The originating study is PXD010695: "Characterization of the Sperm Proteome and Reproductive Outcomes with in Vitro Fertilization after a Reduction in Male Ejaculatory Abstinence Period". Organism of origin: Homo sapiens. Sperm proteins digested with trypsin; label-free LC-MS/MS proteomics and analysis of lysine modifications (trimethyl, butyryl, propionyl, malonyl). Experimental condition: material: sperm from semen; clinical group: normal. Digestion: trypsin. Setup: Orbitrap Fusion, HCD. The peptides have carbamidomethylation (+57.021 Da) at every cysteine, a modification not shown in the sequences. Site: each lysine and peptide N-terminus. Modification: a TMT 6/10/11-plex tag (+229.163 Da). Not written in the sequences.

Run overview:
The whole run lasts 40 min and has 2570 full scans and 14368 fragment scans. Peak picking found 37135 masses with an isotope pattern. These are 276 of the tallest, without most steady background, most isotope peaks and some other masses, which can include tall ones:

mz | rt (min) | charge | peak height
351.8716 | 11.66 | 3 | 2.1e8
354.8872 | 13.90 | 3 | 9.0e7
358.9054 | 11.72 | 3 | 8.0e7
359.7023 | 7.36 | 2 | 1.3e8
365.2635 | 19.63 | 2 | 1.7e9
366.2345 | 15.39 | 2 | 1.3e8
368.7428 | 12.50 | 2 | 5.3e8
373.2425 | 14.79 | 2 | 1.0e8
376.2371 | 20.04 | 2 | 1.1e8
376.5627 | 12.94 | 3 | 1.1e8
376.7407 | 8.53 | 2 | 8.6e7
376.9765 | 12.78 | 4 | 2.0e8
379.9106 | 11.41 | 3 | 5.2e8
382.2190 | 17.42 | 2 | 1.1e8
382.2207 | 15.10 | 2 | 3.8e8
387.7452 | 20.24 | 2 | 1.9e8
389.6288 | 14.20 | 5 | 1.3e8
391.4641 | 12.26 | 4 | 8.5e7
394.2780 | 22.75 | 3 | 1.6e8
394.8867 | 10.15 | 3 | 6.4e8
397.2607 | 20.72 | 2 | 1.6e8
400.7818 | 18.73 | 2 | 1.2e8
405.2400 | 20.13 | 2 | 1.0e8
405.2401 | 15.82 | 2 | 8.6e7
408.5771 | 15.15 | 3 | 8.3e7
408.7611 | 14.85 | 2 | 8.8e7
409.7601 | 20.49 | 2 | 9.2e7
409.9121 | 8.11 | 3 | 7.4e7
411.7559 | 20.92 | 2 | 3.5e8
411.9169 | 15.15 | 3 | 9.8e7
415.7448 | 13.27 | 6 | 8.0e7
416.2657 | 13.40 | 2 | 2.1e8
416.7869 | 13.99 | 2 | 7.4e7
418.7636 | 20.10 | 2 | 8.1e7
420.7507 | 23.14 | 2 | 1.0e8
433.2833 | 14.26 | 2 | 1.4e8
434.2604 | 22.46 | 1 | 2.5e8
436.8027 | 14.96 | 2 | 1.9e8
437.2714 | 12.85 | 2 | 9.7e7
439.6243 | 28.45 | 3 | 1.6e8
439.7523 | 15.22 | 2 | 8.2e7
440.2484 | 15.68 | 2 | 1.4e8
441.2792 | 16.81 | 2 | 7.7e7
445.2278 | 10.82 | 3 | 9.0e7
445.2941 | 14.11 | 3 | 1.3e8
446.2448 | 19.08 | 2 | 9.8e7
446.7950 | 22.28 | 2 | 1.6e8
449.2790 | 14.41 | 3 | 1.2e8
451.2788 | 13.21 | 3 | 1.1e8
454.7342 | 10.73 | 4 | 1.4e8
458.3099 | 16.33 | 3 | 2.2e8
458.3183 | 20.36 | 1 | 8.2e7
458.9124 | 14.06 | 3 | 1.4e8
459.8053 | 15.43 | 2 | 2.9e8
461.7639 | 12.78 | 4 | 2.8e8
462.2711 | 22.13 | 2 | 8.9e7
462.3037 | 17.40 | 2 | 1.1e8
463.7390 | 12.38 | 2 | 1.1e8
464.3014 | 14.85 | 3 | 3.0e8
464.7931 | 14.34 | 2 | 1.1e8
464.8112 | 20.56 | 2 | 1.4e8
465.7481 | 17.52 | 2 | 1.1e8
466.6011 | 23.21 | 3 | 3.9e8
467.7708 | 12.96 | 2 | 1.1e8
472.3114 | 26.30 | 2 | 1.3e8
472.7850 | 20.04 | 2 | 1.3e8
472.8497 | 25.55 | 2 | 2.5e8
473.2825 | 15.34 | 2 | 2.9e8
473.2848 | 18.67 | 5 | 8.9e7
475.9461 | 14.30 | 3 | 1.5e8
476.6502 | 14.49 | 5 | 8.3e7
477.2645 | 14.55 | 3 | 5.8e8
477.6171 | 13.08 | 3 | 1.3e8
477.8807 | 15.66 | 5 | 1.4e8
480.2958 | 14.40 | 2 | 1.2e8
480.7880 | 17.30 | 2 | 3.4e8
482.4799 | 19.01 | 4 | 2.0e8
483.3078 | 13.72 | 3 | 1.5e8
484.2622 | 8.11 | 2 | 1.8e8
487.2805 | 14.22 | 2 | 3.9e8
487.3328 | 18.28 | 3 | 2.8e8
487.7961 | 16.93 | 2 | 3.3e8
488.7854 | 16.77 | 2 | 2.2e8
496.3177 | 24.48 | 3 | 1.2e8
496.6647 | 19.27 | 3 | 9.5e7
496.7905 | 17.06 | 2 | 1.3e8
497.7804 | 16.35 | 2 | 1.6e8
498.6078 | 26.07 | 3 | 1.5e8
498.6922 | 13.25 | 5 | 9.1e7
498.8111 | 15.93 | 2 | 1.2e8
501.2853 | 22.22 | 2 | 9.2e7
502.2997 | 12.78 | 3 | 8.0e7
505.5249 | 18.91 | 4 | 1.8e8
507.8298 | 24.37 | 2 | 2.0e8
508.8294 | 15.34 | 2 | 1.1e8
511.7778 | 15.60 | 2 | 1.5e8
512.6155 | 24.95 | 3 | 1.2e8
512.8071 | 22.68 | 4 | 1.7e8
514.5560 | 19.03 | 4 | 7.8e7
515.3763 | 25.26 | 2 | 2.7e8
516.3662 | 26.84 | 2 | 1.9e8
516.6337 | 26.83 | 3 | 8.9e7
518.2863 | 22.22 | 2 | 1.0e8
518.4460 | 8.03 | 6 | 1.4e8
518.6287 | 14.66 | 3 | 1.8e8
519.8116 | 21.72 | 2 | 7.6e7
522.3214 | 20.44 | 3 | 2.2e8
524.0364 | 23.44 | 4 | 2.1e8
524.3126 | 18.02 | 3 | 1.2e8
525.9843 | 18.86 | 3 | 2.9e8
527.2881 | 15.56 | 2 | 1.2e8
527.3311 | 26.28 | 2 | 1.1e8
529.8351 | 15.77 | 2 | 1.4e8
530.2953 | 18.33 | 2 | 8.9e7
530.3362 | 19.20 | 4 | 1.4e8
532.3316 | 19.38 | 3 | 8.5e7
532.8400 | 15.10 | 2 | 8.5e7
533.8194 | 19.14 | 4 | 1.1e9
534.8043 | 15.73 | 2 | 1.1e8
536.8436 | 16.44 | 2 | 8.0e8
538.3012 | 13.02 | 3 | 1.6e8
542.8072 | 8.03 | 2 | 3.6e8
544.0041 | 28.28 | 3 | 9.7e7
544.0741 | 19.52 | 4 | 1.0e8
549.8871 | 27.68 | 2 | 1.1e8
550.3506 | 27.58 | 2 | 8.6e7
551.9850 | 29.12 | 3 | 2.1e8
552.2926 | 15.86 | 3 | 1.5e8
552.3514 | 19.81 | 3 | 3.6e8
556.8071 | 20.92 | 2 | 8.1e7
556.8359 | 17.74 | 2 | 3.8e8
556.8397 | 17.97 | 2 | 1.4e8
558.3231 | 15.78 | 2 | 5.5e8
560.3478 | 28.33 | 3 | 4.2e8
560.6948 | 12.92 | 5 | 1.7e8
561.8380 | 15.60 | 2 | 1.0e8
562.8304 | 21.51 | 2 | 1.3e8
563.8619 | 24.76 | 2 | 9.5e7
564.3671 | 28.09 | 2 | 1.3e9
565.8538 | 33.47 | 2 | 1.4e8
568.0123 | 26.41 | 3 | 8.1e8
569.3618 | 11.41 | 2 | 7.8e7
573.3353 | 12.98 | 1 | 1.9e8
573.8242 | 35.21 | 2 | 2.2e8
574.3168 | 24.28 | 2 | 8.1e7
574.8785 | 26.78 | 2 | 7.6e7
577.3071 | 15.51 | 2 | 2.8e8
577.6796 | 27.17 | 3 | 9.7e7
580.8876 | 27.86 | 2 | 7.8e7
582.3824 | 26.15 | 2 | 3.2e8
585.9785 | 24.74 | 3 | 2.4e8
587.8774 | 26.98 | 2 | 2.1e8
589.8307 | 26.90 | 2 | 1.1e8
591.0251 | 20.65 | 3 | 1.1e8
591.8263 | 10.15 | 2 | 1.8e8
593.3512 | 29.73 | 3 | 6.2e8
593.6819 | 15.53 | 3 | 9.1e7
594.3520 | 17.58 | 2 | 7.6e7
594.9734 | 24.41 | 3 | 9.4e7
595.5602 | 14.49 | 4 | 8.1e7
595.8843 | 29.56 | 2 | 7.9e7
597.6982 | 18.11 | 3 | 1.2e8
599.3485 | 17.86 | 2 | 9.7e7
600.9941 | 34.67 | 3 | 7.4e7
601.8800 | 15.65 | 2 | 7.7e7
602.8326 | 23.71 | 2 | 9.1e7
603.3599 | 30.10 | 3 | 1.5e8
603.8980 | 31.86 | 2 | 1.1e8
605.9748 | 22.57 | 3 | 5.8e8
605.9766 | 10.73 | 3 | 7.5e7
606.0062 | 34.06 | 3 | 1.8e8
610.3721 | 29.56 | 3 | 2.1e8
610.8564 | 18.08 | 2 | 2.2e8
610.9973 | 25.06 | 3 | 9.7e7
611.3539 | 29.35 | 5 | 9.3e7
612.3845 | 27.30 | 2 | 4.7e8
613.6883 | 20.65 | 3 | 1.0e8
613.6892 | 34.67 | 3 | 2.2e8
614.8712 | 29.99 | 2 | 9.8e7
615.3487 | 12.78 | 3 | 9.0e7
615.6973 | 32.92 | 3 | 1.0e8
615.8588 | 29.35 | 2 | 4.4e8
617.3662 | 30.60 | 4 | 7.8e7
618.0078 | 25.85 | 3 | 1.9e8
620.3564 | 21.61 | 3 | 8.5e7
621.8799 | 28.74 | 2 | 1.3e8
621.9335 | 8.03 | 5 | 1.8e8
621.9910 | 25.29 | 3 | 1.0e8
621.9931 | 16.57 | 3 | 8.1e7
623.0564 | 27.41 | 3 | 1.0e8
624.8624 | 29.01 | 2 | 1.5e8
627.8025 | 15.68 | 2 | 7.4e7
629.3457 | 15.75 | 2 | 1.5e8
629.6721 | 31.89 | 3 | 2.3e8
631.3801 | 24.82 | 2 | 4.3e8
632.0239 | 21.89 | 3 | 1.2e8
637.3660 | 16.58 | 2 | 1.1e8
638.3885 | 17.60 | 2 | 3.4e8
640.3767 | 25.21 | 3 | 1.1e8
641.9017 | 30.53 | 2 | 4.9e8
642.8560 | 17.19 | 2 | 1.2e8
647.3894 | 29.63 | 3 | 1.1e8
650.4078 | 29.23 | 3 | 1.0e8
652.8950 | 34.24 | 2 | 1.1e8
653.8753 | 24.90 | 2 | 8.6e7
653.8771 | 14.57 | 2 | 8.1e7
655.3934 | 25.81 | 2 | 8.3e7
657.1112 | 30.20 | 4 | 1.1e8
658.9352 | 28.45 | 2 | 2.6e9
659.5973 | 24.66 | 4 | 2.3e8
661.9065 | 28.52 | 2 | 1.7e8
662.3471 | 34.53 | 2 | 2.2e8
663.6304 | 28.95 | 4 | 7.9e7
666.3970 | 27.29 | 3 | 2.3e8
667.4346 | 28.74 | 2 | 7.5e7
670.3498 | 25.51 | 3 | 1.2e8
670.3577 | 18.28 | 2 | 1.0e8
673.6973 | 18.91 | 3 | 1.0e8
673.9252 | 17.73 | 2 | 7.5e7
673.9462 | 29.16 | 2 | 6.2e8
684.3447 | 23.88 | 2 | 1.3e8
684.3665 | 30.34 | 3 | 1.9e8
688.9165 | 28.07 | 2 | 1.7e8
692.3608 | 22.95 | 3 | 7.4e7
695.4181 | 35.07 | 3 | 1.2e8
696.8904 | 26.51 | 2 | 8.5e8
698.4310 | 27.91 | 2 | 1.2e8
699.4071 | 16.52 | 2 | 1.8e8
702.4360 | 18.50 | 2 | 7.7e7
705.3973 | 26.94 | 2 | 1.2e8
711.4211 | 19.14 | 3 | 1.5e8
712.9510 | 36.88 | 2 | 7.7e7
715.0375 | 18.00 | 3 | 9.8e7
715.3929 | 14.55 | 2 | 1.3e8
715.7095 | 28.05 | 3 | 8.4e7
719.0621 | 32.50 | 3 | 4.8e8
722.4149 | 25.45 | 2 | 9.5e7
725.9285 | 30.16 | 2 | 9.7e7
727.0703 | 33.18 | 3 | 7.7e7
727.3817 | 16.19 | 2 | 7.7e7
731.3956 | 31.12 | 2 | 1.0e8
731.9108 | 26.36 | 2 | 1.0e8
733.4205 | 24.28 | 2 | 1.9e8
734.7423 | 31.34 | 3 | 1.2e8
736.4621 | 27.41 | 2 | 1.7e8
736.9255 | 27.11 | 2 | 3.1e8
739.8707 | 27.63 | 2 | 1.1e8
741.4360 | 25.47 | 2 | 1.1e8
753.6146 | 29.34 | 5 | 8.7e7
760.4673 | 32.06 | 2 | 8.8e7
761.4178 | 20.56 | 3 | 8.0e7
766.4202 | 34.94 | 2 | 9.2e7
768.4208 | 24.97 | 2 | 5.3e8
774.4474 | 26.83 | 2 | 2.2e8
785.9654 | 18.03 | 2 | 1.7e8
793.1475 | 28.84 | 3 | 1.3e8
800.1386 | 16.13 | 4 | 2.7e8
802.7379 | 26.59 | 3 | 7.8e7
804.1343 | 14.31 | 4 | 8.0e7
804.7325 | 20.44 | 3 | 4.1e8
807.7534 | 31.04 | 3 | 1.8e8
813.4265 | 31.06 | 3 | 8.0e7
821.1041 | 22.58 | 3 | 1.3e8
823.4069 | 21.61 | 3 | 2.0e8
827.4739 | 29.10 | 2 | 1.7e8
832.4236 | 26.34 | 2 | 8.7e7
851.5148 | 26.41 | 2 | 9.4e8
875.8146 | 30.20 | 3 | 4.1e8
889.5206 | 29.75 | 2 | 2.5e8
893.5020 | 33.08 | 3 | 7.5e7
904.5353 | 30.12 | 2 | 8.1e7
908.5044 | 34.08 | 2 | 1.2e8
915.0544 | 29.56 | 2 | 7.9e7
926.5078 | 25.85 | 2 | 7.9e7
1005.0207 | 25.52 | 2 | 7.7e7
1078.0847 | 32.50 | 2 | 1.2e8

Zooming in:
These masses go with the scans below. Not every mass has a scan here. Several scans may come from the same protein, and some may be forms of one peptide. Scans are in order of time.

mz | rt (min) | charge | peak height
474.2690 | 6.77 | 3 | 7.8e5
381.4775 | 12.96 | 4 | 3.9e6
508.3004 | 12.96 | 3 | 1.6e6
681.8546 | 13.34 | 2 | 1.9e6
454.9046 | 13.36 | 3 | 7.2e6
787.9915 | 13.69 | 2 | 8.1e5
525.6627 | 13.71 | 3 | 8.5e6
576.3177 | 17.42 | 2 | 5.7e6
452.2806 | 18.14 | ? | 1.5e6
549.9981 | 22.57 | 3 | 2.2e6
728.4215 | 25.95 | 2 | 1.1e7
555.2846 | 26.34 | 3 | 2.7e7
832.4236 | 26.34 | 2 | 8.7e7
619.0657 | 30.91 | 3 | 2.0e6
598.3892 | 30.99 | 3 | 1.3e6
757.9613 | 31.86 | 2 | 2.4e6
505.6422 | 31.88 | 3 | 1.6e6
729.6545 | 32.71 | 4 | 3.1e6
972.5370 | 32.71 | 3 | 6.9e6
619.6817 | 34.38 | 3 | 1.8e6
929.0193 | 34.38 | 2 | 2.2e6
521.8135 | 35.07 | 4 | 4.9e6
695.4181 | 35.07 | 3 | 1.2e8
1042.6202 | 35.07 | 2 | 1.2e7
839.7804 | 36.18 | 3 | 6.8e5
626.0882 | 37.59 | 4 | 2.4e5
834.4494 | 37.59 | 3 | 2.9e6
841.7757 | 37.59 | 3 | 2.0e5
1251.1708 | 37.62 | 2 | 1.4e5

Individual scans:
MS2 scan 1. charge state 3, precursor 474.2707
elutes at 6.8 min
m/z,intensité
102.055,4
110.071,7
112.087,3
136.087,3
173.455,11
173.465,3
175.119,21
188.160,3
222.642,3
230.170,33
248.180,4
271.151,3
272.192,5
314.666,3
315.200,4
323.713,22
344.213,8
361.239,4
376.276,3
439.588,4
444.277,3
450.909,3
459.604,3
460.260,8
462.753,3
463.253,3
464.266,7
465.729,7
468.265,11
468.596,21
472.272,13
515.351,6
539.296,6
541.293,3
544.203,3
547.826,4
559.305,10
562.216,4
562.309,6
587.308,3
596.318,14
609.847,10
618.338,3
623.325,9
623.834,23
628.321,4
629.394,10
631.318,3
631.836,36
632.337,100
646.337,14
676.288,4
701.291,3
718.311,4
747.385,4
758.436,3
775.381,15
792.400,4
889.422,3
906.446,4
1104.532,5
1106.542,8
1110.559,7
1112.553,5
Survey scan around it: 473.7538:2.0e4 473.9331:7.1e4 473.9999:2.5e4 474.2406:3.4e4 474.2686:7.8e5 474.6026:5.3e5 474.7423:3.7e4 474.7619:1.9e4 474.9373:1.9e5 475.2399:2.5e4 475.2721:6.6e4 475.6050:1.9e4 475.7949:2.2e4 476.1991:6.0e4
Labelled peaks:
102.06 → Imm-E
112.09 → Imm-R-17
175.12 → y1
230.17 → whole tag
315.20 → y3-17(2+)
323.71 → y3(2+)
344.21 → b1
444.28 → a2
468.27 → precursor-18(3+)
468.60 → precursor-17(3+)
472.27 → b2
515.35 → y2-17
539.30 → y7(2+)
541.29 → b3-18
559.31 → b3
618.34 → a4
628.32 → b4-18
629.39 → y3-17
646.34 → b4
747.39 → a5
758.44 → y4-17
775.38 → b5
889.42 → b6
Best match: NQSSENKR (confidence 0.99)
From: Phosphatidylserine lipase ABHD16A (ABHD16A, O95870)

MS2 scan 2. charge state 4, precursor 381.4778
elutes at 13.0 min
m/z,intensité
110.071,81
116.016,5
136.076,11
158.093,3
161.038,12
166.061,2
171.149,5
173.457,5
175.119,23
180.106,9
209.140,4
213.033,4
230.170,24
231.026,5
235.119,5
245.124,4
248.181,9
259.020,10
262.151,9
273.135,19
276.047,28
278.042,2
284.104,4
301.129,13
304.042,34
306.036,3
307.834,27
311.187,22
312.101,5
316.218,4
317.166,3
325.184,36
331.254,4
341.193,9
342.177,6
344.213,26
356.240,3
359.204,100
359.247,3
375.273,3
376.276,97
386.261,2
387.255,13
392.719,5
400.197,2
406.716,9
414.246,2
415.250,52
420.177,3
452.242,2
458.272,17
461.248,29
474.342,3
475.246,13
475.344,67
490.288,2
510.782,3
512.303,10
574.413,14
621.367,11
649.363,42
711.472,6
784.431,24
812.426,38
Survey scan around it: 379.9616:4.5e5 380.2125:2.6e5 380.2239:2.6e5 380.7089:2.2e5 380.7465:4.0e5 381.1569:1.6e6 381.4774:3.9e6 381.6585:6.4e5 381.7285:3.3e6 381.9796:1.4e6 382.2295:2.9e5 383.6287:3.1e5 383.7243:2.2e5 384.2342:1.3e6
Labelled peaks:
110.07 → Imm-H
136.08 → Imm-Y
230.17 → whole tag
235.12 → int(PH)
273.14 → int(HY-28)
301.13 → int(HY)
316.22 → a1
317.17 → b6(3+)
325.18 → b4(2+)
344.21 → b1
356.24 → y4(2+)
359.25 → y1-17
376.28 → y1
387.26 → a2
400.20 → int(YHV)
406.72 → b5(2+)
415.25 → b2
475.25 → b6(2+)
475.34 → y2
512.30 → b3
574.41 → y3
621.37 → a4
649.36 → b4
711.47 → y4
784.43 → a5
812.43 → b5
Best match: NAPHYHVVK (confidence 0.99)
From: Armadillo repeat-containing protein 12 (ARMC12, Q5T9G4)

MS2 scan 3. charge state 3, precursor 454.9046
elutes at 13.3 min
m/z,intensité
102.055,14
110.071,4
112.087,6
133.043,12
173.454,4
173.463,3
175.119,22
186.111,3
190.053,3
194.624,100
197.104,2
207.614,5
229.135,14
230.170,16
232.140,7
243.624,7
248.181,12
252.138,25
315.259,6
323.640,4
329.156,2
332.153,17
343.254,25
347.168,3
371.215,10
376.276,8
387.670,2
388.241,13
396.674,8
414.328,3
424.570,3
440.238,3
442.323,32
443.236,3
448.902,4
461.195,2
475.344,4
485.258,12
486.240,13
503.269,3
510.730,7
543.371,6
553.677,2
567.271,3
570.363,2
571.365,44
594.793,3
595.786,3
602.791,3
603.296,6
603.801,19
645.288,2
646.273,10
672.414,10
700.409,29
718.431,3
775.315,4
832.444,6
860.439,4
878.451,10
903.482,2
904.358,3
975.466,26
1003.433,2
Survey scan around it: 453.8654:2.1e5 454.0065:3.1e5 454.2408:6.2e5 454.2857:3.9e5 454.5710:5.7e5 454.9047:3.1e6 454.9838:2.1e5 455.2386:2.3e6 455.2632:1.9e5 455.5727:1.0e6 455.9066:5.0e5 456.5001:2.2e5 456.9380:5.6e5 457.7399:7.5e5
Labelled peaks:
102.06 → Imm-E
112.09 → Imm-R-17
133.04 → Imm-C(cam)
175.12 → y1
186.11 → y3-17(2+)
194.62 → y3(2+)
230.17 → whole tag
243.62 → y4-17(2+)
252.14 → y4(2+)
315.26 → a1
323.64 → y5-17(2+)
329.16 → int(N[Deamidated]GR)
332.15 → y5(2+)
343.25 → b1
371.22 → y3-17
387.67 → y6-18(2+)
388.24 → y3
396.67 → y6(2+)
414.33 → a2
442.32 → b2
448.90 → precursor-18(3+)
461.20 → y7(2+)
485.26 → y4-18
486.24 → y4-17
503.27 → y4
510.73 → y8(2+)
543.37 → a3
571.37 → b3
594.79 → b8(2+)
646.27 → y5-17
672.41 → a4
700.41 → b4
775.32 → y6-17
832.44 → a5
860.44 → b5
904.36 → y7-17
975.47 → b6
1003.43 → y8-17
Best match: LVEECN[Deamidated]GRR (confidence 0.99)
From: Phosphatidylserine lipase ABHD16A (ABHD16A, O95870)

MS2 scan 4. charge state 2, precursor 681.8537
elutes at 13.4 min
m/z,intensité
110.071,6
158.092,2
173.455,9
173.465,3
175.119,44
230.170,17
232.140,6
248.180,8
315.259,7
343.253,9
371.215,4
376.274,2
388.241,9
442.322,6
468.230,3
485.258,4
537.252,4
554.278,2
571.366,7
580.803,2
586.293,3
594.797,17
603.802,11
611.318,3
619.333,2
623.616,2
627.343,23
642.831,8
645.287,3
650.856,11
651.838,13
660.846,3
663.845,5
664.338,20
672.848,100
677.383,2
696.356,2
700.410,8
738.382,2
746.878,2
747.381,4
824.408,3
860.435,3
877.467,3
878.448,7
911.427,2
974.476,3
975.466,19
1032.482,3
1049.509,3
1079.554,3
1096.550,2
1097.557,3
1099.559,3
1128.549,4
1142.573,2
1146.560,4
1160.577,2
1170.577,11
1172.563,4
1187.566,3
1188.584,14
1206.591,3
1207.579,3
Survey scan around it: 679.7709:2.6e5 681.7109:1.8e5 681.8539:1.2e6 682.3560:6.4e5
The same neutral mass as scan 3, in a different charge state and at about the same time. Recurring here: that scan's b2, b3, b4, b5, b6, b8(2+), y1 and y3.
Labelled peaks:
158.09 → y1-17
175.12 → y1
230.17 → whole tag
315.26 → a1
343.25 → b1
371.22 → y3-17
388.24 → y3
442.32 → b2
485.26 → y4-18
571.37 → b3
594.80 → b8(2+)
672.85 → precursor-18(2+)
700.41 → b4
860.44 → b5
975.47 → b6
1032.48 → b7
1170.58 → b8-18
1188.58 → b8
Best match: LVEECN[Deamidated]GRR (confidence 0.99)
From: Phosphatidylserine lipase ABHD16A (ABHD16A, O95870)

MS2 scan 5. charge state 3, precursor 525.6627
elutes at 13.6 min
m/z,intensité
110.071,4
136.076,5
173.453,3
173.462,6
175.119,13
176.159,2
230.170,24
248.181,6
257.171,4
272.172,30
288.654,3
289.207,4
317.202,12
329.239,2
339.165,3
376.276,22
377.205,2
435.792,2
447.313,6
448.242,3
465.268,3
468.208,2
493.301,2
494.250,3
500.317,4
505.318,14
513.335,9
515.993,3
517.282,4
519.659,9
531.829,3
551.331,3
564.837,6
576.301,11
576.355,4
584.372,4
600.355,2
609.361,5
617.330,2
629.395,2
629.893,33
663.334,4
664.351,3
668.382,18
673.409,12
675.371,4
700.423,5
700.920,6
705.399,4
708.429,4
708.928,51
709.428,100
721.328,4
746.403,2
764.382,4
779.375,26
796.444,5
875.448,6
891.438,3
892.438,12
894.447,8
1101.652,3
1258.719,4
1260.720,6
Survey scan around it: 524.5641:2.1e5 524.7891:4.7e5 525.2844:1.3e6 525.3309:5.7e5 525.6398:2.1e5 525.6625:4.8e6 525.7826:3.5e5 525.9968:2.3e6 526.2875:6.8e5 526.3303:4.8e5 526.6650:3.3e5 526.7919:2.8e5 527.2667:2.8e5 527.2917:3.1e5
Labelled peaks:
230.17 → whole tag
289.21 → a1
317.20 → b1
376.28 → y1
435.79 → b4(2+)
447.31 → y2
500.32 → b5(2+)
519.66 → precursor-18(3+)
531.83 → y5(2+)
564.84 → b6(2+)
576.36 → y3
600.36 → b7(2+)
629.89 → y7(2+)
705.40 → y4
Best match: SPVKEEAK (confidence 0.99)
From: Neurofilament heavy polypeptide (NEFH, P12036)

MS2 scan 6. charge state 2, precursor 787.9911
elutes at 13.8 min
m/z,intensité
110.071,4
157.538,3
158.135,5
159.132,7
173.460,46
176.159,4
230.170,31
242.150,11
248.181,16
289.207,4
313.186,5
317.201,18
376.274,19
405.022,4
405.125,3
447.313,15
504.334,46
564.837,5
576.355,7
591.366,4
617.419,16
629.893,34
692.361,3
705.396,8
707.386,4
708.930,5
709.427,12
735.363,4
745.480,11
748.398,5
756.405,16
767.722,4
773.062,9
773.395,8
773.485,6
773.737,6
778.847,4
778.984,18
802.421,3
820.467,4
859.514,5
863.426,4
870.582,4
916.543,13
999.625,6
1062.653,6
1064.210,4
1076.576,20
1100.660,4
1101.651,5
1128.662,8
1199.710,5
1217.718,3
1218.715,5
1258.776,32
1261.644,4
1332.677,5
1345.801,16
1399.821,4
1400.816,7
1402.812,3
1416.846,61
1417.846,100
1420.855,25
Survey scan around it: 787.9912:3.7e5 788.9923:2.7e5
The same neutral mass as scan 5, in a different charge state and at about the same time. Recurring here: that scan's b1, b6(2+), y1, y2, y3, y4 and y7(2+).
Labelled peaks:
230.17 → whole tag
289.21 → a1
317.20 → b1
376.27 → y1
447.31 → y2
564.84 → b6(2+)
576.36 → y3
629.89 → y7(2+)
705.40 → y4
778.98 → precursor-18(2+)
870.58 → b4
999.63 → b5
1062.65 → y5
1128.66 → b6
1199.71 → b7
1258.78 → y7
Best match: SPVKEEAK (confidence 0.99)
From: Neurofilament heavy polypeptide (NEFH, P12036)

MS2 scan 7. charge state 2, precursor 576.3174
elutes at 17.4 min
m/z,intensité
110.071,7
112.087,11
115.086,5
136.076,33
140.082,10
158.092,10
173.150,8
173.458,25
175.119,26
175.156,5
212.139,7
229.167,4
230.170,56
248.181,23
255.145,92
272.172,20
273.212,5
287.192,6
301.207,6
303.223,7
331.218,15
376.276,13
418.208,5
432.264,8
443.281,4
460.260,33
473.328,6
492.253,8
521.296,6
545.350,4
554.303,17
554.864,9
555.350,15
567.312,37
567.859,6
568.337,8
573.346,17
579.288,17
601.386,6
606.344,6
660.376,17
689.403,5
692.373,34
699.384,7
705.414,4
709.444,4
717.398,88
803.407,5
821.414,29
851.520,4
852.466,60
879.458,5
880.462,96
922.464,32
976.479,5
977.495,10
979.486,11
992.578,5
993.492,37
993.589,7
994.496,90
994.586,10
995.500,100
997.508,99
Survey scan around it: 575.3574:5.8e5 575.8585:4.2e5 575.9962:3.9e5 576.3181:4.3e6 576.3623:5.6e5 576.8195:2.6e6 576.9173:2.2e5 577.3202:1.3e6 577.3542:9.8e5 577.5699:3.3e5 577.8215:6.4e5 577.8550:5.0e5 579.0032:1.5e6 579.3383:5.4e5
Labelled peaks:
112.09 → Imm-R-17
136.08 → Imm-Y
158.09 → y1-17
175.12 → y1
230.17 → whole tag
255.15 → y2-17
272.17 → y2
303.22 → a1
331.22 → b1
418.21 → y3-17
432.26 → a2
460.26 → b2
492.25 → y4
545.35 → a3
567.31 → precursor-18(2+)
573.35 → b3
579.29 → y5
660.38 → b4
689.40 → a5
692.37 → y6
699.38 → b5-18
717.40 → b5
803.41 → y7-18
821.41 → y7
852.47 → a6
880.46 → b6
Best match: TELSGYPR (confidence 0.99)
From: Stabilizer of axonemal microtubules 3 (SAXO3, A0A1B0GTJ6)

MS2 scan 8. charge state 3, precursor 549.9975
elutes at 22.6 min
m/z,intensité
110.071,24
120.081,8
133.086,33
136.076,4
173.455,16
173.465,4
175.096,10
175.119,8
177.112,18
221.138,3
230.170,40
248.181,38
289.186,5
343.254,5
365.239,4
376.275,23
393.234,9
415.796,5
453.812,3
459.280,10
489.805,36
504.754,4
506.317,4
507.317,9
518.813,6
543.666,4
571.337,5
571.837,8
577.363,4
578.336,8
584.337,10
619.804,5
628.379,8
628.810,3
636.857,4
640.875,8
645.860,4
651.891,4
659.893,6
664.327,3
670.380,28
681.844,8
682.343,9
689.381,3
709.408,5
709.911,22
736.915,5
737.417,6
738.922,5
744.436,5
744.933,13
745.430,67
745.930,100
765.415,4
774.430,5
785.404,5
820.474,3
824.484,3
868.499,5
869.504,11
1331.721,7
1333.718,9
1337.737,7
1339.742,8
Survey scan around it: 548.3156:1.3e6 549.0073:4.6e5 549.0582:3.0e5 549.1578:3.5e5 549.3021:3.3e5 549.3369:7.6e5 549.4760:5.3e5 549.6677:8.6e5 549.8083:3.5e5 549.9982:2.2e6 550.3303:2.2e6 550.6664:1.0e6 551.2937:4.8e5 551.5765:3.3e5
Labelled peaks:
136.08 → Imm-Y
230.17 → whole tag
365.24 → a1
376.28 → y1
393.23 → b1
489.81 → b4(2+)
506.32 → b2
507.32 → y2
571.34 → b5(2+)
571.84 → y5(2+)
628.38 → y6(2+)
636.86 → b6(2+)
670.38 → y3
785.40 → y4
Best match: YIKDYMK (confidence 0.99)
From: Translationally-controlled tumor protein (TPT1, P13693) (or a close relative)

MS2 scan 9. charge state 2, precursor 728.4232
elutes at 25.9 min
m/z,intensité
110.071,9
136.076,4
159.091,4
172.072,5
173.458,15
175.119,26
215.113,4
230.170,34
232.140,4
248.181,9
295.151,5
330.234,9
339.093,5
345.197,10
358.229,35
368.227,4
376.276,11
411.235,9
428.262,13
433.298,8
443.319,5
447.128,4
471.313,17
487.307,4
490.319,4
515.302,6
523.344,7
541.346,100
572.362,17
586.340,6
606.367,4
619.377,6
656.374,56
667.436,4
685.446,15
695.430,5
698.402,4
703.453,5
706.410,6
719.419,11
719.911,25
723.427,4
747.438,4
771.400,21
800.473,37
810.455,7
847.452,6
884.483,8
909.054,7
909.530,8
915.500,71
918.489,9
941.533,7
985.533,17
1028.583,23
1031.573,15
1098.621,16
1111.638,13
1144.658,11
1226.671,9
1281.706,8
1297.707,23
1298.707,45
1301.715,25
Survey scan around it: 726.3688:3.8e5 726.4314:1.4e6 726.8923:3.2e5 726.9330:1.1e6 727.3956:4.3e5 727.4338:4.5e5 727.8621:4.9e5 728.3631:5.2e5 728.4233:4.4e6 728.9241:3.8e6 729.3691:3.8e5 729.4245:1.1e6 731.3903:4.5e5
Labelled peaks:
110.07 → Imm-H
175.12 → y1
230.17 → whole tag
295.15 → y2-17
345.20 → b1
487.31 → a3
515.30 → b3
586.34 → b4
719.42 → precursor-18(2+)
719.91 → precursor-17(2+)
723.43 → y6
847.45 → b6
918.49 → b7
941.53 → y8
1031.57 → b8
1111.64 → y10
1144.66 → b9
1281.71 → b10
Best match: DGLAFNALIHR (confidence 0.90)
From: Alpha-actinin-4 (ACTN4, O43707) (or a close relative)

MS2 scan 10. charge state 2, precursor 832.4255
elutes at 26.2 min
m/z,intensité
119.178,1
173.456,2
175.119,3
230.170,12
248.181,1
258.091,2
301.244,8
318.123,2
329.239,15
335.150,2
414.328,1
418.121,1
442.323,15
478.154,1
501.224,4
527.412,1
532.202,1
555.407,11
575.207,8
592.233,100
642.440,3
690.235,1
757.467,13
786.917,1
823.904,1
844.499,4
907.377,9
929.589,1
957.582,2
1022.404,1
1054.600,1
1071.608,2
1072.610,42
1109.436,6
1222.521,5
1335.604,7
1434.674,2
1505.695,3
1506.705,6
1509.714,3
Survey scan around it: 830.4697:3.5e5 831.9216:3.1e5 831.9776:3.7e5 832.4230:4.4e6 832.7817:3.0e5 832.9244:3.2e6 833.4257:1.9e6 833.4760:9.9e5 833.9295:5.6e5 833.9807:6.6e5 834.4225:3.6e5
Labelled peaks:
175.12 → y1
230.17 → whole tag
258.09 → int(PC)
301.24 → a1
318.12 → y2-17
329.24 → b1
335.15 → y2
414.33 → a2
418.12 → int(PCC)
442.32 → b2
478.15 → y3-17
527.41 → a3
555.41 → b3
575.21 → y4-17
592.23 → y4
642.44 → b4
690.24 → y5-17
757.47 → b5
823.90 → precursor-17(2+)
844.50 → b6
907.38 → y7
929.59 → a7
957.58 → b7
1022.40 → y8
1054.60 → b8-18
1072.61 → b8
1109.44 → y9
1222.52 → y10
1335.60 → y11
Best match: VLISDSLDPCCR (confidence 0.99)
From: D-3-phosphoglycerate dehydrogenase (PHGDH, O43175)

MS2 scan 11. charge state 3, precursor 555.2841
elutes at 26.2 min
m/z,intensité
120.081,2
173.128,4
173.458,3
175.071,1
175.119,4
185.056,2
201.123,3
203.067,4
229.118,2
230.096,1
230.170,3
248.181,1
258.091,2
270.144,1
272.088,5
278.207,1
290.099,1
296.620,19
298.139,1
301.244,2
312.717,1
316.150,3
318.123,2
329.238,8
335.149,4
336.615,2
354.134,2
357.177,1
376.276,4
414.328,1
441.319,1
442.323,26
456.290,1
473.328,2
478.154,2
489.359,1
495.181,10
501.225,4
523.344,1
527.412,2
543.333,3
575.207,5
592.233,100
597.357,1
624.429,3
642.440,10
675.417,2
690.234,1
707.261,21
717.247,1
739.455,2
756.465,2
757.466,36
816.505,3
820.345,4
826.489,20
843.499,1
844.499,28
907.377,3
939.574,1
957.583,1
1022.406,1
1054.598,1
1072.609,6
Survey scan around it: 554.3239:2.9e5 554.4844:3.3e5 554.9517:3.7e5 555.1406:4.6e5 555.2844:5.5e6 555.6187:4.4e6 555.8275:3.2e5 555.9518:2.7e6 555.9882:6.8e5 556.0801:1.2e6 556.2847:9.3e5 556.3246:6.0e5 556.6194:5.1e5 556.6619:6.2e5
The same neutral mass as scan 10, at another charge and at about the same time. The peaks in common include scan 10's b6, b7, b8, y1, y2, y4, y7 and y8.
Labelled peaks:
173.13 → int(IS-28)
175.07 → int(SD-28)
175.12 → y1
185.06 → int(SD-18)
201.12 → int(IS)
203.07 → int(SD)
229.12 → int(LD)
230.10 → int(PC-28)
230.17 → whole tag
258.09 → int(PC)
272.09 → int(SDS-18)
290.10 → int(SDS)
296.62 → y4(2+)
298.14 → int(ISD-18)
301.24 → a1
316.15 → int(ISD)
318.12 → y2-17
329.24 → b1
335.15 → y2
354.13 → y5(2+)
414.33 → a2
442.32 → b2
478.15 → y3-17
495.18 → y3
527.41 → a3
575.21 → y4-17
592.23 → y4
624.43 → b4-18
642.44 → b4
690.23 → y5-17
707.26 → y5
739.46 → b5-18
757.47 → b5
816.51 → a6
820.35 → y6
826.49 → b6-18
844.50 → b6
907.38 → y7
939.57 → b7-18
957.58 → b7
1022.41 → y8
1054.60 → b8-18
1072.61 → b8
Best match: VLISDSLDPCCR (confidence 0.99)
From: D-3-phosphoglycerate dehydrogenase (PHGDH, O43175)

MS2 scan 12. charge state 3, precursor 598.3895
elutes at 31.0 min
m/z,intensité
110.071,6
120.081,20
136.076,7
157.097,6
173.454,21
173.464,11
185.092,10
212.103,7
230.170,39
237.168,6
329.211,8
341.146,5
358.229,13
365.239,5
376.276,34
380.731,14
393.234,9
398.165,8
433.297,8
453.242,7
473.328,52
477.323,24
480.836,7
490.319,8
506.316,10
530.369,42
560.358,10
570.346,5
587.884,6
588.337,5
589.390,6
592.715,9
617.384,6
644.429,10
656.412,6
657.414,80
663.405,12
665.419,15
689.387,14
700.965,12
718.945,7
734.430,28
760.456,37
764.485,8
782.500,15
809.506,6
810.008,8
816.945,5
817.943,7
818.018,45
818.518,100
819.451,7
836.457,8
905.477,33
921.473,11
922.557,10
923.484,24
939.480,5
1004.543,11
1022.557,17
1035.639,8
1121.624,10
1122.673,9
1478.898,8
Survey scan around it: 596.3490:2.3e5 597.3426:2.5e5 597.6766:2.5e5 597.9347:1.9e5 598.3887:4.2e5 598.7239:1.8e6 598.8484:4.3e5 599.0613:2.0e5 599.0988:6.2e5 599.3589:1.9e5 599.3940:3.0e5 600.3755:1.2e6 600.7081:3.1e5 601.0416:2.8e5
Labelled peaks:
136.08 → Imm-Y
230.17 → whole tag
365.24 → a1
376.28 → y1
393.23 → b1
480.84 → y4(2+)
506.32 → b2
530.37 → y5(2+)
587.88 → y6(2+)
592.72 → precursor-17(3+)
644.43 → y7(2+)
700.97 → y8(2+)
734.43 → b4
Best match: YLLDVLNKK (confidence 0.98)
From: Gamma-tubulin complex component 3 (TUBGCP3, Q96CW5)

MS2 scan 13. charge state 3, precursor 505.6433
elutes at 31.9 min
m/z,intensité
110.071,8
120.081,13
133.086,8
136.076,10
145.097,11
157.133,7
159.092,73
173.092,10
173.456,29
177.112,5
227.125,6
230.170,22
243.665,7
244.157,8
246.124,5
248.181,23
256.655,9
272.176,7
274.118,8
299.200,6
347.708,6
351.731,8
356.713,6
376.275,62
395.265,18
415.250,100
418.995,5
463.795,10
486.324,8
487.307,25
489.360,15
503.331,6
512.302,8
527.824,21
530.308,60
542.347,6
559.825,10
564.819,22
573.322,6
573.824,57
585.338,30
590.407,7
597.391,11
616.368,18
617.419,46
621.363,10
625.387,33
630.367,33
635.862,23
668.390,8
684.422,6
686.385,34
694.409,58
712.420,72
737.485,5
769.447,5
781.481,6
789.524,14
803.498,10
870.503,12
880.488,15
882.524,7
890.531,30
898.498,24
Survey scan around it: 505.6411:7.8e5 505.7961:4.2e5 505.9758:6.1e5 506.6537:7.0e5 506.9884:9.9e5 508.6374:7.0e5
Labelled peaks:
159.09 → Imm-W
230.17 → whole tag
244.16 → y2-17(2+)
246.12 → int(SW-28)
274.12 → int(SW)
376.28 → y1
415.25 → b2
486.32 → y2-18
487.31 → y2-17
512.30 → b3
597.39 → a4
617.42 → y3
625.39 → b4
684.42 → a5
694.41 → b5-18
712.42 → b5
803.50 → y4
870.50 → a6
880.49 → b6-18
890.53 → y5
898.50 → b6
Best match: ANPLSWIQK (confidence 0.99)
From: Disco-interacting protein 2 homolog A (DIP2A, Q14689)

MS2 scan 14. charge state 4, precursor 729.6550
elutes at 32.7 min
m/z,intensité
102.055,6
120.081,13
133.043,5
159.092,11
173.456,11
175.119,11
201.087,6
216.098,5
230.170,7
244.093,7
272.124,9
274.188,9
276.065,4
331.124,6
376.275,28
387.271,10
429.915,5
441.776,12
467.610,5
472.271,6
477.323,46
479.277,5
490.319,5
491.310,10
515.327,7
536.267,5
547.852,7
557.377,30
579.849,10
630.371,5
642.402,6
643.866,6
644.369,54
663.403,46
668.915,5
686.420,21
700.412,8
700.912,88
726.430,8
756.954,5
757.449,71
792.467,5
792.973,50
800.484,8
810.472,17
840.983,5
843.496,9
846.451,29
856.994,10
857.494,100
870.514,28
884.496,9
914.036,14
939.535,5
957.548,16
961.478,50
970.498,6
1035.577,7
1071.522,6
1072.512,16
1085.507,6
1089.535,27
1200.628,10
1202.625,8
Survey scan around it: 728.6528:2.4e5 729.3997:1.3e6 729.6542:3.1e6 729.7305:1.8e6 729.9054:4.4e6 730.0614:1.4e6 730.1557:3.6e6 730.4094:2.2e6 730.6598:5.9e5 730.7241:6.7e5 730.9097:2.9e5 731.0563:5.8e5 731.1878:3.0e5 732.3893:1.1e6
Labelled peaks:
102.06 → Imm-E
133.04 → Imm-C(cam)
175.12 → y1
201.09 → int(AE)
216.10 → int(QD-28)
230.17 → whole tag
244.09 → int(QD)
274.19 → y2
276.07 → int(DC)
387.27 → y3
472.27 → b2
515.33 → b5(2+)
536.27 → y9-18(2+)
557.38 → y5
579.85 → b6(2+)
644.37 → b7(2+)
686.42 → y6
700.91 → b8(2+)
757.45 → b9(2+)
792.97 → b10(2+)
846.45 → y7
857.49 → b11(2+)
914.04 → b12(2+)
961.48 → y8
1035.58 → b14(2+)
1071.52 → y9-18
1072.51 → y9-17
1089.54 → y9
1202.63 → y10
Best match: QNLSKEELIAELQDCEGLIVR (confidence 0.99)
From: D-3-phosphoglycerate dehydrogenase (PHGDH, O43175)

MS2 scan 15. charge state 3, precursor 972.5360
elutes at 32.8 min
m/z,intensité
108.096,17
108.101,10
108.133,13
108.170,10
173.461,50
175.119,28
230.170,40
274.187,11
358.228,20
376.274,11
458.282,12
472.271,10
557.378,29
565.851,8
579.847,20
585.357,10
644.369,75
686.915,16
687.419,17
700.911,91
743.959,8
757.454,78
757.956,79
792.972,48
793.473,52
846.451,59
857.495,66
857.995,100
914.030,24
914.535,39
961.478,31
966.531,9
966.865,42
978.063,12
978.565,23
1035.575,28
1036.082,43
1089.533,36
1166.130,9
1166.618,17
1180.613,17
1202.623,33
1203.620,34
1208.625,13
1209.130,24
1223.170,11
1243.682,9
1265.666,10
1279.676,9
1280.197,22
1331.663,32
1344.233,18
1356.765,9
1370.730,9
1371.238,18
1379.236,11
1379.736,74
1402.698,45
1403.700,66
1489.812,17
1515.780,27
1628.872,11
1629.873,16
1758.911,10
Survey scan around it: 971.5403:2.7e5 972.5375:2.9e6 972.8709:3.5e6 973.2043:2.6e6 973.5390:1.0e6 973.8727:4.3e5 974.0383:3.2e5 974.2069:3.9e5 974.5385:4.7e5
The same neutral mass as scan 14, at another charge and at about the same time. The peaks in common include that scan's b14(2+), y1, y2, y5, y7, y8, y9 and y10.
Labelled peaks:
175.12 → y1
230.17 → whole tag
274.19 → y2
358.23 → b1
472.27 → b2
557.38 → y5
579.85 → b6(2+)
585.36 → b3
644.37 → b7(2+)
687.42 → int(LSKE)
700.91 → b8(2+)
757.45 → b9(2+)
757.96 → b9(2+) iso1
792.97 → b10(2+)
793.47 → b10(2+) iso1
846.45 → y7
857.50 → b11(2+)
858.00 → b11(2+) iso1
914.03 → b12(2+)
914.54 → b12(2+) iso1
961.48 → y8
966.53 → precursor-18(3+)
966.87 → precursor-17(3+)
978.06 → b13(2+)
978.57 → b13(2+) iso1
1035.58 → b14(2+)
1036.08 → b14(2+) iso1
1089.53 → y9
1166.13 → y18(2+)
1202.62 → y10
1203.62 → y10 iso1
1208.63 → b17(2+)
1209.13 → b17(2+) iso1
1279.68 → y20(2+)
1331.66 → y11
1371.24 → b20(2+)
1402.70 → y12
1403.70 → y12 iso1
1515.78 → y13
1628.87 → y14
1629.87 → y14 iso1
Best match: QNLSKEELIAELQDCEGLIVR (confidence 0.99)
From: D-3-phosphoglycerate dehydrogenase (PHGDH, O43175)

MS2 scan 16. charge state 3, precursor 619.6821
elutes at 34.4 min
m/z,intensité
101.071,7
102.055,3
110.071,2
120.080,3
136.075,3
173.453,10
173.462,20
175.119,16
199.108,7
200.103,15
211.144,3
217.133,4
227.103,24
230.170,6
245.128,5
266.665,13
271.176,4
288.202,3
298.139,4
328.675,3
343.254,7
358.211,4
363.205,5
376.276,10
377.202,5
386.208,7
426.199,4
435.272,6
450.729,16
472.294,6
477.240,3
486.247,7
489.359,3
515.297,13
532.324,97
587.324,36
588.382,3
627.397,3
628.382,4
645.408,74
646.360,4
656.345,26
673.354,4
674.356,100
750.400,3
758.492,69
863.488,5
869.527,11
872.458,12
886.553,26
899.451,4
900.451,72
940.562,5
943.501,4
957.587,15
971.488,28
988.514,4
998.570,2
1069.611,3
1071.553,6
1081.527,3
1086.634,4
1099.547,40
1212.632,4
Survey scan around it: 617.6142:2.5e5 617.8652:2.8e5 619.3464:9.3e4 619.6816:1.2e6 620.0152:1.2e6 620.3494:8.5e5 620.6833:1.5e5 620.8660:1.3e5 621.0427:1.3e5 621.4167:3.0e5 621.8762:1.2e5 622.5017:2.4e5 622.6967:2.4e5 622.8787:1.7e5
Labelled peaks:
101.07 → Imm-Q
102.06 → Imm-E
120.08 → Imm-F
175.12 → y1
199.11 → int(PE-28)
200.10 → int(AQ)
211.14 → int(LP)
217.13 → int(PF-28)
227.10 → int(PE)
230.17 → whole tag
245.13 → int(PF)
266.67 → y4(2+)
271.18 → y2-17
288.20 → y2
298.14 → int(PEA)
343.25 → b1
358.21 → int(LPF)
426.20 → int(PEAQ)
435.27 → y3
472.29 → b2
515.30 → y4-17
532.32 → y4
587.32 → b3
628.38 → y5-17
645.41 → y5
646.36 → a4
656.35 → b4-18
674.36 → b4
758.49 → y6
869.53 → y7-17
872.46 → a6
886.55 → y7
900.45 → b6
940.56 → y8-17
957.59 → y8
971.49 → b7
1069.61 → y9-17
1071.55 → a8
1081.53 → b8-18
1086.63 → y9
1099.55 → b8
1212.63 → b9
Best match: IEDSPEAQILPFLR (confidence 0.99)
From: Serine/threonine/tyrosine-interacting-like protein 1 (STYXL1, Q9Y6J8)

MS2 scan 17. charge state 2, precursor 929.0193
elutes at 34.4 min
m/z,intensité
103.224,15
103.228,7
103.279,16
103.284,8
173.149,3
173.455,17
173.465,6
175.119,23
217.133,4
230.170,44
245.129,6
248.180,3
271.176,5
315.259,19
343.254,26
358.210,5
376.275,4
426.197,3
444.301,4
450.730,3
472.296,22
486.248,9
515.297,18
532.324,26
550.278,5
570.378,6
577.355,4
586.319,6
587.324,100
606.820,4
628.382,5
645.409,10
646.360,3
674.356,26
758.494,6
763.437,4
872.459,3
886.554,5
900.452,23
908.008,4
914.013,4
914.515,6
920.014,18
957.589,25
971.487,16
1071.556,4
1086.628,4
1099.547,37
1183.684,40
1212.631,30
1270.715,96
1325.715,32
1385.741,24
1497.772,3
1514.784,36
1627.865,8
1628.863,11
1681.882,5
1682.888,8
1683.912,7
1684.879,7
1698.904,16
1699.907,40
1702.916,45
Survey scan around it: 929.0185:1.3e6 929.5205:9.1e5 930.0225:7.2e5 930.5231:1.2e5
Same neutral mass as scan 16, at another charge and at about the same time. Shared peaks include scan 16's b9, y1, y4, y5, y6, y7, y8 and y9.
Labelled peaks:
175.12 → y1
217.13 → int(PF-28)
230.17 → whole tag
245.13 → int(PF)
271.18 → y2-17
315.26 → a1
343.25 → b1
358.21 → int(LPF)
426.20 → int(PEAQ)
444.30 → a2
472.30 → b2
515.30 → y4-17
532.32 → y4
587.32 → b3
628.38 → y5-17
645.41 → y5
646.36 → a4
674.36 → b4
758.49 → y6
872.46 → a6
886.55 → y7
900.45 → b6
920.01 → precursor-18(2+)
957.59 → y8
971.49 → b7
1071.56 → a8
1086.63 → y9
1099.55 → b8
1183.68 → y10
1212.63 → b9
1270.72 → y11
1325.72 → b10
1385.74 → y12
1514.78 → y13
Best match: IEDSPEAQILPFLR (confidence 0.99)
From: Serine/threonine/tyrosine-interacting-like protein 1 (STYXL1, Q9Y6J8)

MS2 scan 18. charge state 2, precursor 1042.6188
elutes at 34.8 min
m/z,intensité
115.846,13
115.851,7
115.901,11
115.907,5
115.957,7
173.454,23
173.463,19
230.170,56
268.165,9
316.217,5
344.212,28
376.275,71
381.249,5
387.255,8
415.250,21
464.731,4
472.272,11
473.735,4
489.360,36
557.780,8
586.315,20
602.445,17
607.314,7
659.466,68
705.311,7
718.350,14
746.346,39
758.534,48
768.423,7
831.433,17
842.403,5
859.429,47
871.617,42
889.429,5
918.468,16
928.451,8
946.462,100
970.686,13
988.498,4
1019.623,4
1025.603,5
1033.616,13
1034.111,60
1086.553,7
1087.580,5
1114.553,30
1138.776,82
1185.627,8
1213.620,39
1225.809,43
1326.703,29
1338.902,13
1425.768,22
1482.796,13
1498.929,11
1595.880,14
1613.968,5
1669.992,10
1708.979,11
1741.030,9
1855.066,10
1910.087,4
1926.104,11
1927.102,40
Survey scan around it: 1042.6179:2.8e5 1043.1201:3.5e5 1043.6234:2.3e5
Labelled peaks:
230.17 → whole tag
268.17 → int(PAV)
316.22 → a1
344.21 → b1
376.28 → y1
381.25 → int(PAVI)
387.26 → a2
415.25 → b2
472.27 → b3
489.36 → y2
586.32 → b4
602.45 → y3
659.47 → y4
718.35 → a5
746.35 → b5
758.53 → y5
831.43 → a6
842.40 → b6-17
859.43 → b6
871.62 → y6
918.47 → a7
928.45 → b7-18
946.46 → b7
970.69 → y7
1033.62 → precursor-18(2+)
1034.11 → precursor-17(2+)
1086.55 → a9
1114.55 → b9
1138.78 → y9
1185.63 → a10
1213.62 → b10
1225.81 → y10
1326.70 → b11
1338.90 → y11
1425.77 → b12
1482.80 → b13
1498.93 → y12
1595.88 → b14
1669.99 → y14
1741.03 → y15
Best match: NAGNCLSPAVIVGLLK (confidence 0.99)
From: D-3-phosphoglycerate dehydrogenase (PHGDH, O43175)

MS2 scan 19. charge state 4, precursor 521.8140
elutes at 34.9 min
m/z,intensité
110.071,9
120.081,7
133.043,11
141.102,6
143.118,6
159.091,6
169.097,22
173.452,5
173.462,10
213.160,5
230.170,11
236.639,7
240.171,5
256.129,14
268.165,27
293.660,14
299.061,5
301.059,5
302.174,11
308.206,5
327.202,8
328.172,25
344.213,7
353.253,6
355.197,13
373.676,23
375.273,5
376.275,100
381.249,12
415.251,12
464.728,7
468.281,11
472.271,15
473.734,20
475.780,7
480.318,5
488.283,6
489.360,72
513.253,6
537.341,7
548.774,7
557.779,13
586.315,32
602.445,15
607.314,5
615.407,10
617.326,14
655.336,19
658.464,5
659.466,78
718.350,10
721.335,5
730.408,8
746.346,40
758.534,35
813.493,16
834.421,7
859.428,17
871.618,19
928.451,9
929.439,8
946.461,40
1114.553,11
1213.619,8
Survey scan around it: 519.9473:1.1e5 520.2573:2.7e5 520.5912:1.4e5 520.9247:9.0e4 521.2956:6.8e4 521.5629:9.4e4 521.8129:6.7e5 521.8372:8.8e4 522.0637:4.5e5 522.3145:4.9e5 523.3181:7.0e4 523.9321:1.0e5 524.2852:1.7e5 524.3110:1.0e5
Same neutral mass as scan 18, at another charge and at about the same time. Recurring here: scan 18's b9, b10, y1, y2, y3, y4, y5 and y6.
Labelled peaks:
133.04 → Imm-C(cam)
141.10 → int(PA-28)
169.10 → int(PA)
213.16 → int(VI)
230.17 → whole tag
256.13 → int(SPA)
268.17 → int(PAV)
344.21 → b1
355.20 → int(SPAV)
376.28 → y1
381.25 → int(PAVI)
415.25 → b2
472.27 → b3
480.32 → int(PAVIV)
489.36 → y2
537.34 → int(PAVIVG)
586.32 → b4
602.45 → y3
659.47 → y4
718.35 → a5
746.35 → b5
758.53 → y5
859.43 → b6
871.62 → y6
928.45 → b7-18
929.44 → b7-17
946.46 → b7
1114.55 → b9
1213.62 → b10
Best match: NAGNCLSPAVIVGLLK (confidence 0.99)
From: D-3-phosphoglycerate dehydrogenase (PHGDH, O43175)

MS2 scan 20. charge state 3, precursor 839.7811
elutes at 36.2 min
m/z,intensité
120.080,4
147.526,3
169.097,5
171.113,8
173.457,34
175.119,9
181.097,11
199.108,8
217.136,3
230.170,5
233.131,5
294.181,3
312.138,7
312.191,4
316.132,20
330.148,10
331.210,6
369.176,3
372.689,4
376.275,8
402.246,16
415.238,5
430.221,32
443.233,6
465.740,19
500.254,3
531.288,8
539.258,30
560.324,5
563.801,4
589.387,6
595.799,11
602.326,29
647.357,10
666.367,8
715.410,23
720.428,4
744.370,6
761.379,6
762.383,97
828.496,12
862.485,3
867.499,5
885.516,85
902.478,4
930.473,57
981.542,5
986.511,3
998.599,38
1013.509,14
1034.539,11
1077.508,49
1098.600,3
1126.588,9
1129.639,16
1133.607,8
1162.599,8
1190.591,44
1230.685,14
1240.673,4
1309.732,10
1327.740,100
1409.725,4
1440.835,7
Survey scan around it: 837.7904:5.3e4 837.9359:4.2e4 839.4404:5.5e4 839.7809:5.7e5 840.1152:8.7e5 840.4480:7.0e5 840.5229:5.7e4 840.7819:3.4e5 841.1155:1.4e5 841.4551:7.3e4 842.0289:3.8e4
Labelled peaks:
169.10 → int(PA)
171.11 → int(IG)
175.12 → y1
181.10 → int(PT-18)
199.11 → int(PT)
230.17 → whole tag
294.18 → int(LPT-18)
312.14 → int(PTM-18)
312.19 → int(LPT)
316.13 → int(PAM[Oxidation])
330.15 → int(PTM)
331.21 → y3
402.25 → y4
415.24 → int(MIGL)
443.23 → int(LPTM)
500.25 → int(PTMIG)
531.29 → y5
560.32 → b3
602.33 → y6
647.36 → b4
715.41 → y7
744.37 → b5-18
762.38 → b5
828.50 → y8
867.50 → y9-18
885.52 → y9
902.48 → a7
930.47 → b7
998.60 → y10
1013.51 → b8-64
1077.51 → b8
1126.59 → b9-64
1129.64 → y11
1162.60 → a9
1190.59 → b9
1230.69 → y12
1309.73 → y13-18
1327.74 → y13
1440.84 → y14
Best match: TQTSDPAM[Oxidation]LPTMIGLLAEAGVR (confidence 0.99)
From: D-3-phosphoglycerate dehydrogenase (PHGDH, O43175)

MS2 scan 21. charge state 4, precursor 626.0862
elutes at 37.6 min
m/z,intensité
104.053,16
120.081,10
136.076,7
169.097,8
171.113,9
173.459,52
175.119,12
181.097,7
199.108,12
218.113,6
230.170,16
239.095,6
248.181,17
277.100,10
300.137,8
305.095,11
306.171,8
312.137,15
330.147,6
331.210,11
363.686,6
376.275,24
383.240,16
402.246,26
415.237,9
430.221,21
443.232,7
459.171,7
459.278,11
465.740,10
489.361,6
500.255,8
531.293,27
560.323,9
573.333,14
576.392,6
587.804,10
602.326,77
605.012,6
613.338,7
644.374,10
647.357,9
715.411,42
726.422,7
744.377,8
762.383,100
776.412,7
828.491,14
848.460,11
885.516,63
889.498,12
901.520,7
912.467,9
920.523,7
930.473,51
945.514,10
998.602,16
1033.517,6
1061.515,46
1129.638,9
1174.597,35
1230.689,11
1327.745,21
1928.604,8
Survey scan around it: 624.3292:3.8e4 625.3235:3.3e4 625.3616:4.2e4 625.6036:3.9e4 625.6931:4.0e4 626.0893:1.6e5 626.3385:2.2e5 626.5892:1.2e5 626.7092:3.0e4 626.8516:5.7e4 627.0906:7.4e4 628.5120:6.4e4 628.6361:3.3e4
Relative to scan 20, this peptide measures about 16.01 Da lighter. The peaks in common include that scan's y6, y7, y8, y9, y10, y11, y12 and y13. Shifted by that mass: scan 20's b8 to 1061.52, b9 to 1174.60.
Labelled peaks:
104.05 → Imm-M
169.10 → int(PA)
171.11 → int(IG)
175.12 → y1
181.10 → int(PT-18)
199.11 → int(PT)
230.17 → whole tag
300.14 → int(PAM)
312.14 → int(PTM-18)
330.15 → int(PTM)
331.21 → y3
402.25 → y4
415.24 → int(MIGL)
443.23 → int(MLPT)
459.28 → b2
500.26 → int(PTMIG)
531.29 → y5
560.32 → b3
602.33 → y6
613.34 → int(PTMIGL)
647.36 → b4
715.41 → y7
744.38 → b5-18
762.38 → b5
828.49 → y8
885.52 → y9
912.47 → b7-18
930.47 → b7
998.60 → y10
1033.52 → a8
1061.52 → b8
1129.64 → y11
1174.60 → b9
1230.69 → y12
1327.75 → y13
Best match: TQTSDPAMLPTMIGLLAEAGVR (confidence 0.99)
From: D-3-phosphoglycerate dehydrogenase (PHGDH, O43175)

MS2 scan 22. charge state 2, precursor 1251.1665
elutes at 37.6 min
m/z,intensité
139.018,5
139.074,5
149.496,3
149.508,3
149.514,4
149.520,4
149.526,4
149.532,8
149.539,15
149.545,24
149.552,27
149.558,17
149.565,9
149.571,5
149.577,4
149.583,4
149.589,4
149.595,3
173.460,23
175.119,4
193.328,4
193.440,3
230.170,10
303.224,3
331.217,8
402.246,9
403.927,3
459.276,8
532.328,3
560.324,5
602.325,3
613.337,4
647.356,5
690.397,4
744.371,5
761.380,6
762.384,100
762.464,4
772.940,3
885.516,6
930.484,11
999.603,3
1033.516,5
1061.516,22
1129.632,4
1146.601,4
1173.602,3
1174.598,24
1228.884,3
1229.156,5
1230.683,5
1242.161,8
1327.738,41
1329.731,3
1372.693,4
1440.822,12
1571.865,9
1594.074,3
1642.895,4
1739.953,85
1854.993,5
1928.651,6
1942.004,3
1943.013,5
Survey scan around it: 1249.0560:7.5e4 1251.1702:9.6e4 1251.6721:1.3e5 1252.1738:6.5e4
The same neutral mass as scan 21, in a different charge state and at about the same time. The peaks in common include that scan's b9, y1, y4, y6, y9, y11, y12 and y13.
Labelled peaks:
175.12 → y1
230.17 → whole tag
303.22 → a1
331.22 → b1
402.25 → y4
459.28 → b2
532.33 → a3
560.32 → b3
602.33 → y6
613.34 → int(PTMIGL)
647.36 → b4
744.37 → b5-18
762.38 → b5
885.52 → y9
1033.52 → a8
1061.52 → b8
1129.63 → y11
1146.60 → a9
1174.60 → b9
1230.68 → y12
1242.16 → precursor-18(2+)
1327.74 → y13
1372.69 → b11
1440.82 → y14
1571.87 → y15
1642.90 → y16
1739.95 → y17
1854.99 → y18
1942.00 → y19
1943.01 → y19 iso1
Best match: TQTSDPAMLPTMIGLLAEAGVR (confidence 0.99)
From: D-3-phosphoglycerate dehydrogenase (PHGDH, O43175)

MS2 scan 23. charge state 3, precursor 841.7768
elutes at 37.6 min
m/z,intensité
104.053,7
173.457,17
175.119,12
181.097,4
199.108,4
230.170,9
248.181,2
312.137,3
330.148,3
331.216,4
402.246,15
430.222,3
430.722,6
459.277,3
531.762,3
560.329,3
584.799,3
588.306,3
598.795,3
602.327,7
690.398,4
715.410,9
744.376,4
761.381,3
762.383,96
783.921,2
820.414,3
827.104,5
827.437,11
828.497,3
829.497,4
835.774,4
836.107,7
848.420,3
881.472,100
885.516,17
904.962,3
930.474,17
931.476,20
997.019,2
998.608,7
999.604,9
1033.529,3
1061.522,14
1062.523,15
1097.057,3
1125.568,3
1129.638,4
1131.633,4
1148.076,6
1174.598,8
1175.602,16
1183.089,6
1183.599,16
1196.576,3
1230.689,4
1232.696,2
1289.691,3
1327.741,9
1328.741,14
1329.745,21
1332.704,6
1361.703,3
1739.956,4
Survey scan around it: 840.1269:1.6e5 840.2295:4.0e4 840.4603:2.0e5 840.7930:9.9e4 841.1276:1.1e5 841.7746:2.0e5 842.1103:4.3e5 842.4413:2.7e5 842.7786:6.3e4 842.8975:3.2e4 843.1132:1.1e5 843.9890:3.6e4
Labelled peaks: no ion series assigned
Best match: no confident match

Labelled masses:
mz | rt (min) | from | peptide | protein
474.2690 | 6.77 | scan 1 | NQSSENKR | ABHD16A
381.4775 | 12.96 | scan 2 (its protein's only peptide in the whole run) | NAPHYHVVK | ARMC12 (rests on one peptide)
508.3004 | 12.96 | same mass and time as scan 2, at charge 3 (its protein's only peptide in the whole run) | NAPHYHVVK | ARMC12 (rests on one peptide)
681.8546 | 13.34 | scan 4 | LVEECN[Deamidated]GRR | ABHD16A
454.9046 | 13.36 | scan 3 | LVEECN[Deamidated]GRR | ABHD16A
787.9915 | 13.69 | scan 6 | SPVKEEAK | NEFH
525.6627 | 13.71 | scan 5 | SPVKEEAK | NEFH
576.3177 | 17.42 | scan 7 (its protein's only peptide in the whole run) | TELSGYPR | SAXO3 (rests on one peptide)
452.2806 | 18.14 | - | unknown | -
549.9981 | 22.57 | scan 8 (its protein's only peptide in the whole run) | YIKDYMK | TPT1 (or a close relative) (rests on one peptide)
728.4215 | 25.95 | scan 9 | DGLAFNALIHR | ACTN4 (or a close relative)
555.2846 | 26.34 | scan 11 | VLISDSLDPCCR | PHGDH
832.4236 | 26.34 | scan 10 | VLISDSLDPCCR | PHGDH
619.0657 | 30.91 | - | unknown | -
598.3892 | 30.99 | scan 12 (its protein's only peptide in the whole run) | YLLDVLNKK | TUBGCP3 (rests on one peptide)
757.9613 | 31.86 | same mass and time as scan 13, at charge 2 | ANPLSWIQK | DIP2A
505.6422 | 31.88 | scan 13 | ANPLSWIQK | DIP2A
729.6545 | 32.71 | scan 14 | QNLSKEELIAELQDCEGLIVR | PHGDH
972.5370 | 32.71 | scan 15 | QNLSKEELIAELQDCEGLIVR | PHGDH
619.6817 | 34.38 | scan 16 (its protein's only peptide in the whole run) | IEDSPEAQILPFLR | STYXL1 (rests on one peptide)
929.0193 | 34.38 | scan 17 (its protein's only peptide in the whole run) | IEDSPEAQILPFLR | STYXL1 (rests on one peptide)
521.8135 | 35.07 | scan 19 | NAGNCLSPAVIVGLLK | PHGDH
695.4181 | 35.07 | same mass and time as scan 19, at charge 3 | NAGNCLSPAVIVGLLK | PHGDH
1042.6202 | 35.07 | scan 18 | NAGNCLSPAVIVGLLK | PHGDH
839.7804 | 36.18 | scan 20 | TQTSDPAM[Oxidation]LPTMIGLLAEAGVR | PHGDH
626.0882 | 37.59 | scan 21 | TQTSDPAMLPTMIGLLAEAGVR | PHGDH
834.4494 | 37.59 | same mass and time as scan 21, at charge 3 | TQTSDPAMLPTMIGLLAEAGVR | PHGDH
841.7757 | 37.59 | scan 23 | unknown | -
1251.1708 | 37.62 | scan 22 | TQTSDPAMLPTMIGLLAEAGVR | PHGDH

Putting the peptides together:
- Scans 1, 3 and 4: 2 peptides of Phosphatidylserine lipase ABHD16A (ABHD16A, O95870). These scans cover residues 137-144 and 244-252 of its 558 residues.
- Scans 10, 11, 14, 15, 18, 19, 20, 21 and 22: 4 peptides of D-3-phosphoglycerate dehydrogenase (PHGDH, O43175). These scans cover residues 9-20, 34-54, 365-380 and 470-491 of its 533 residues.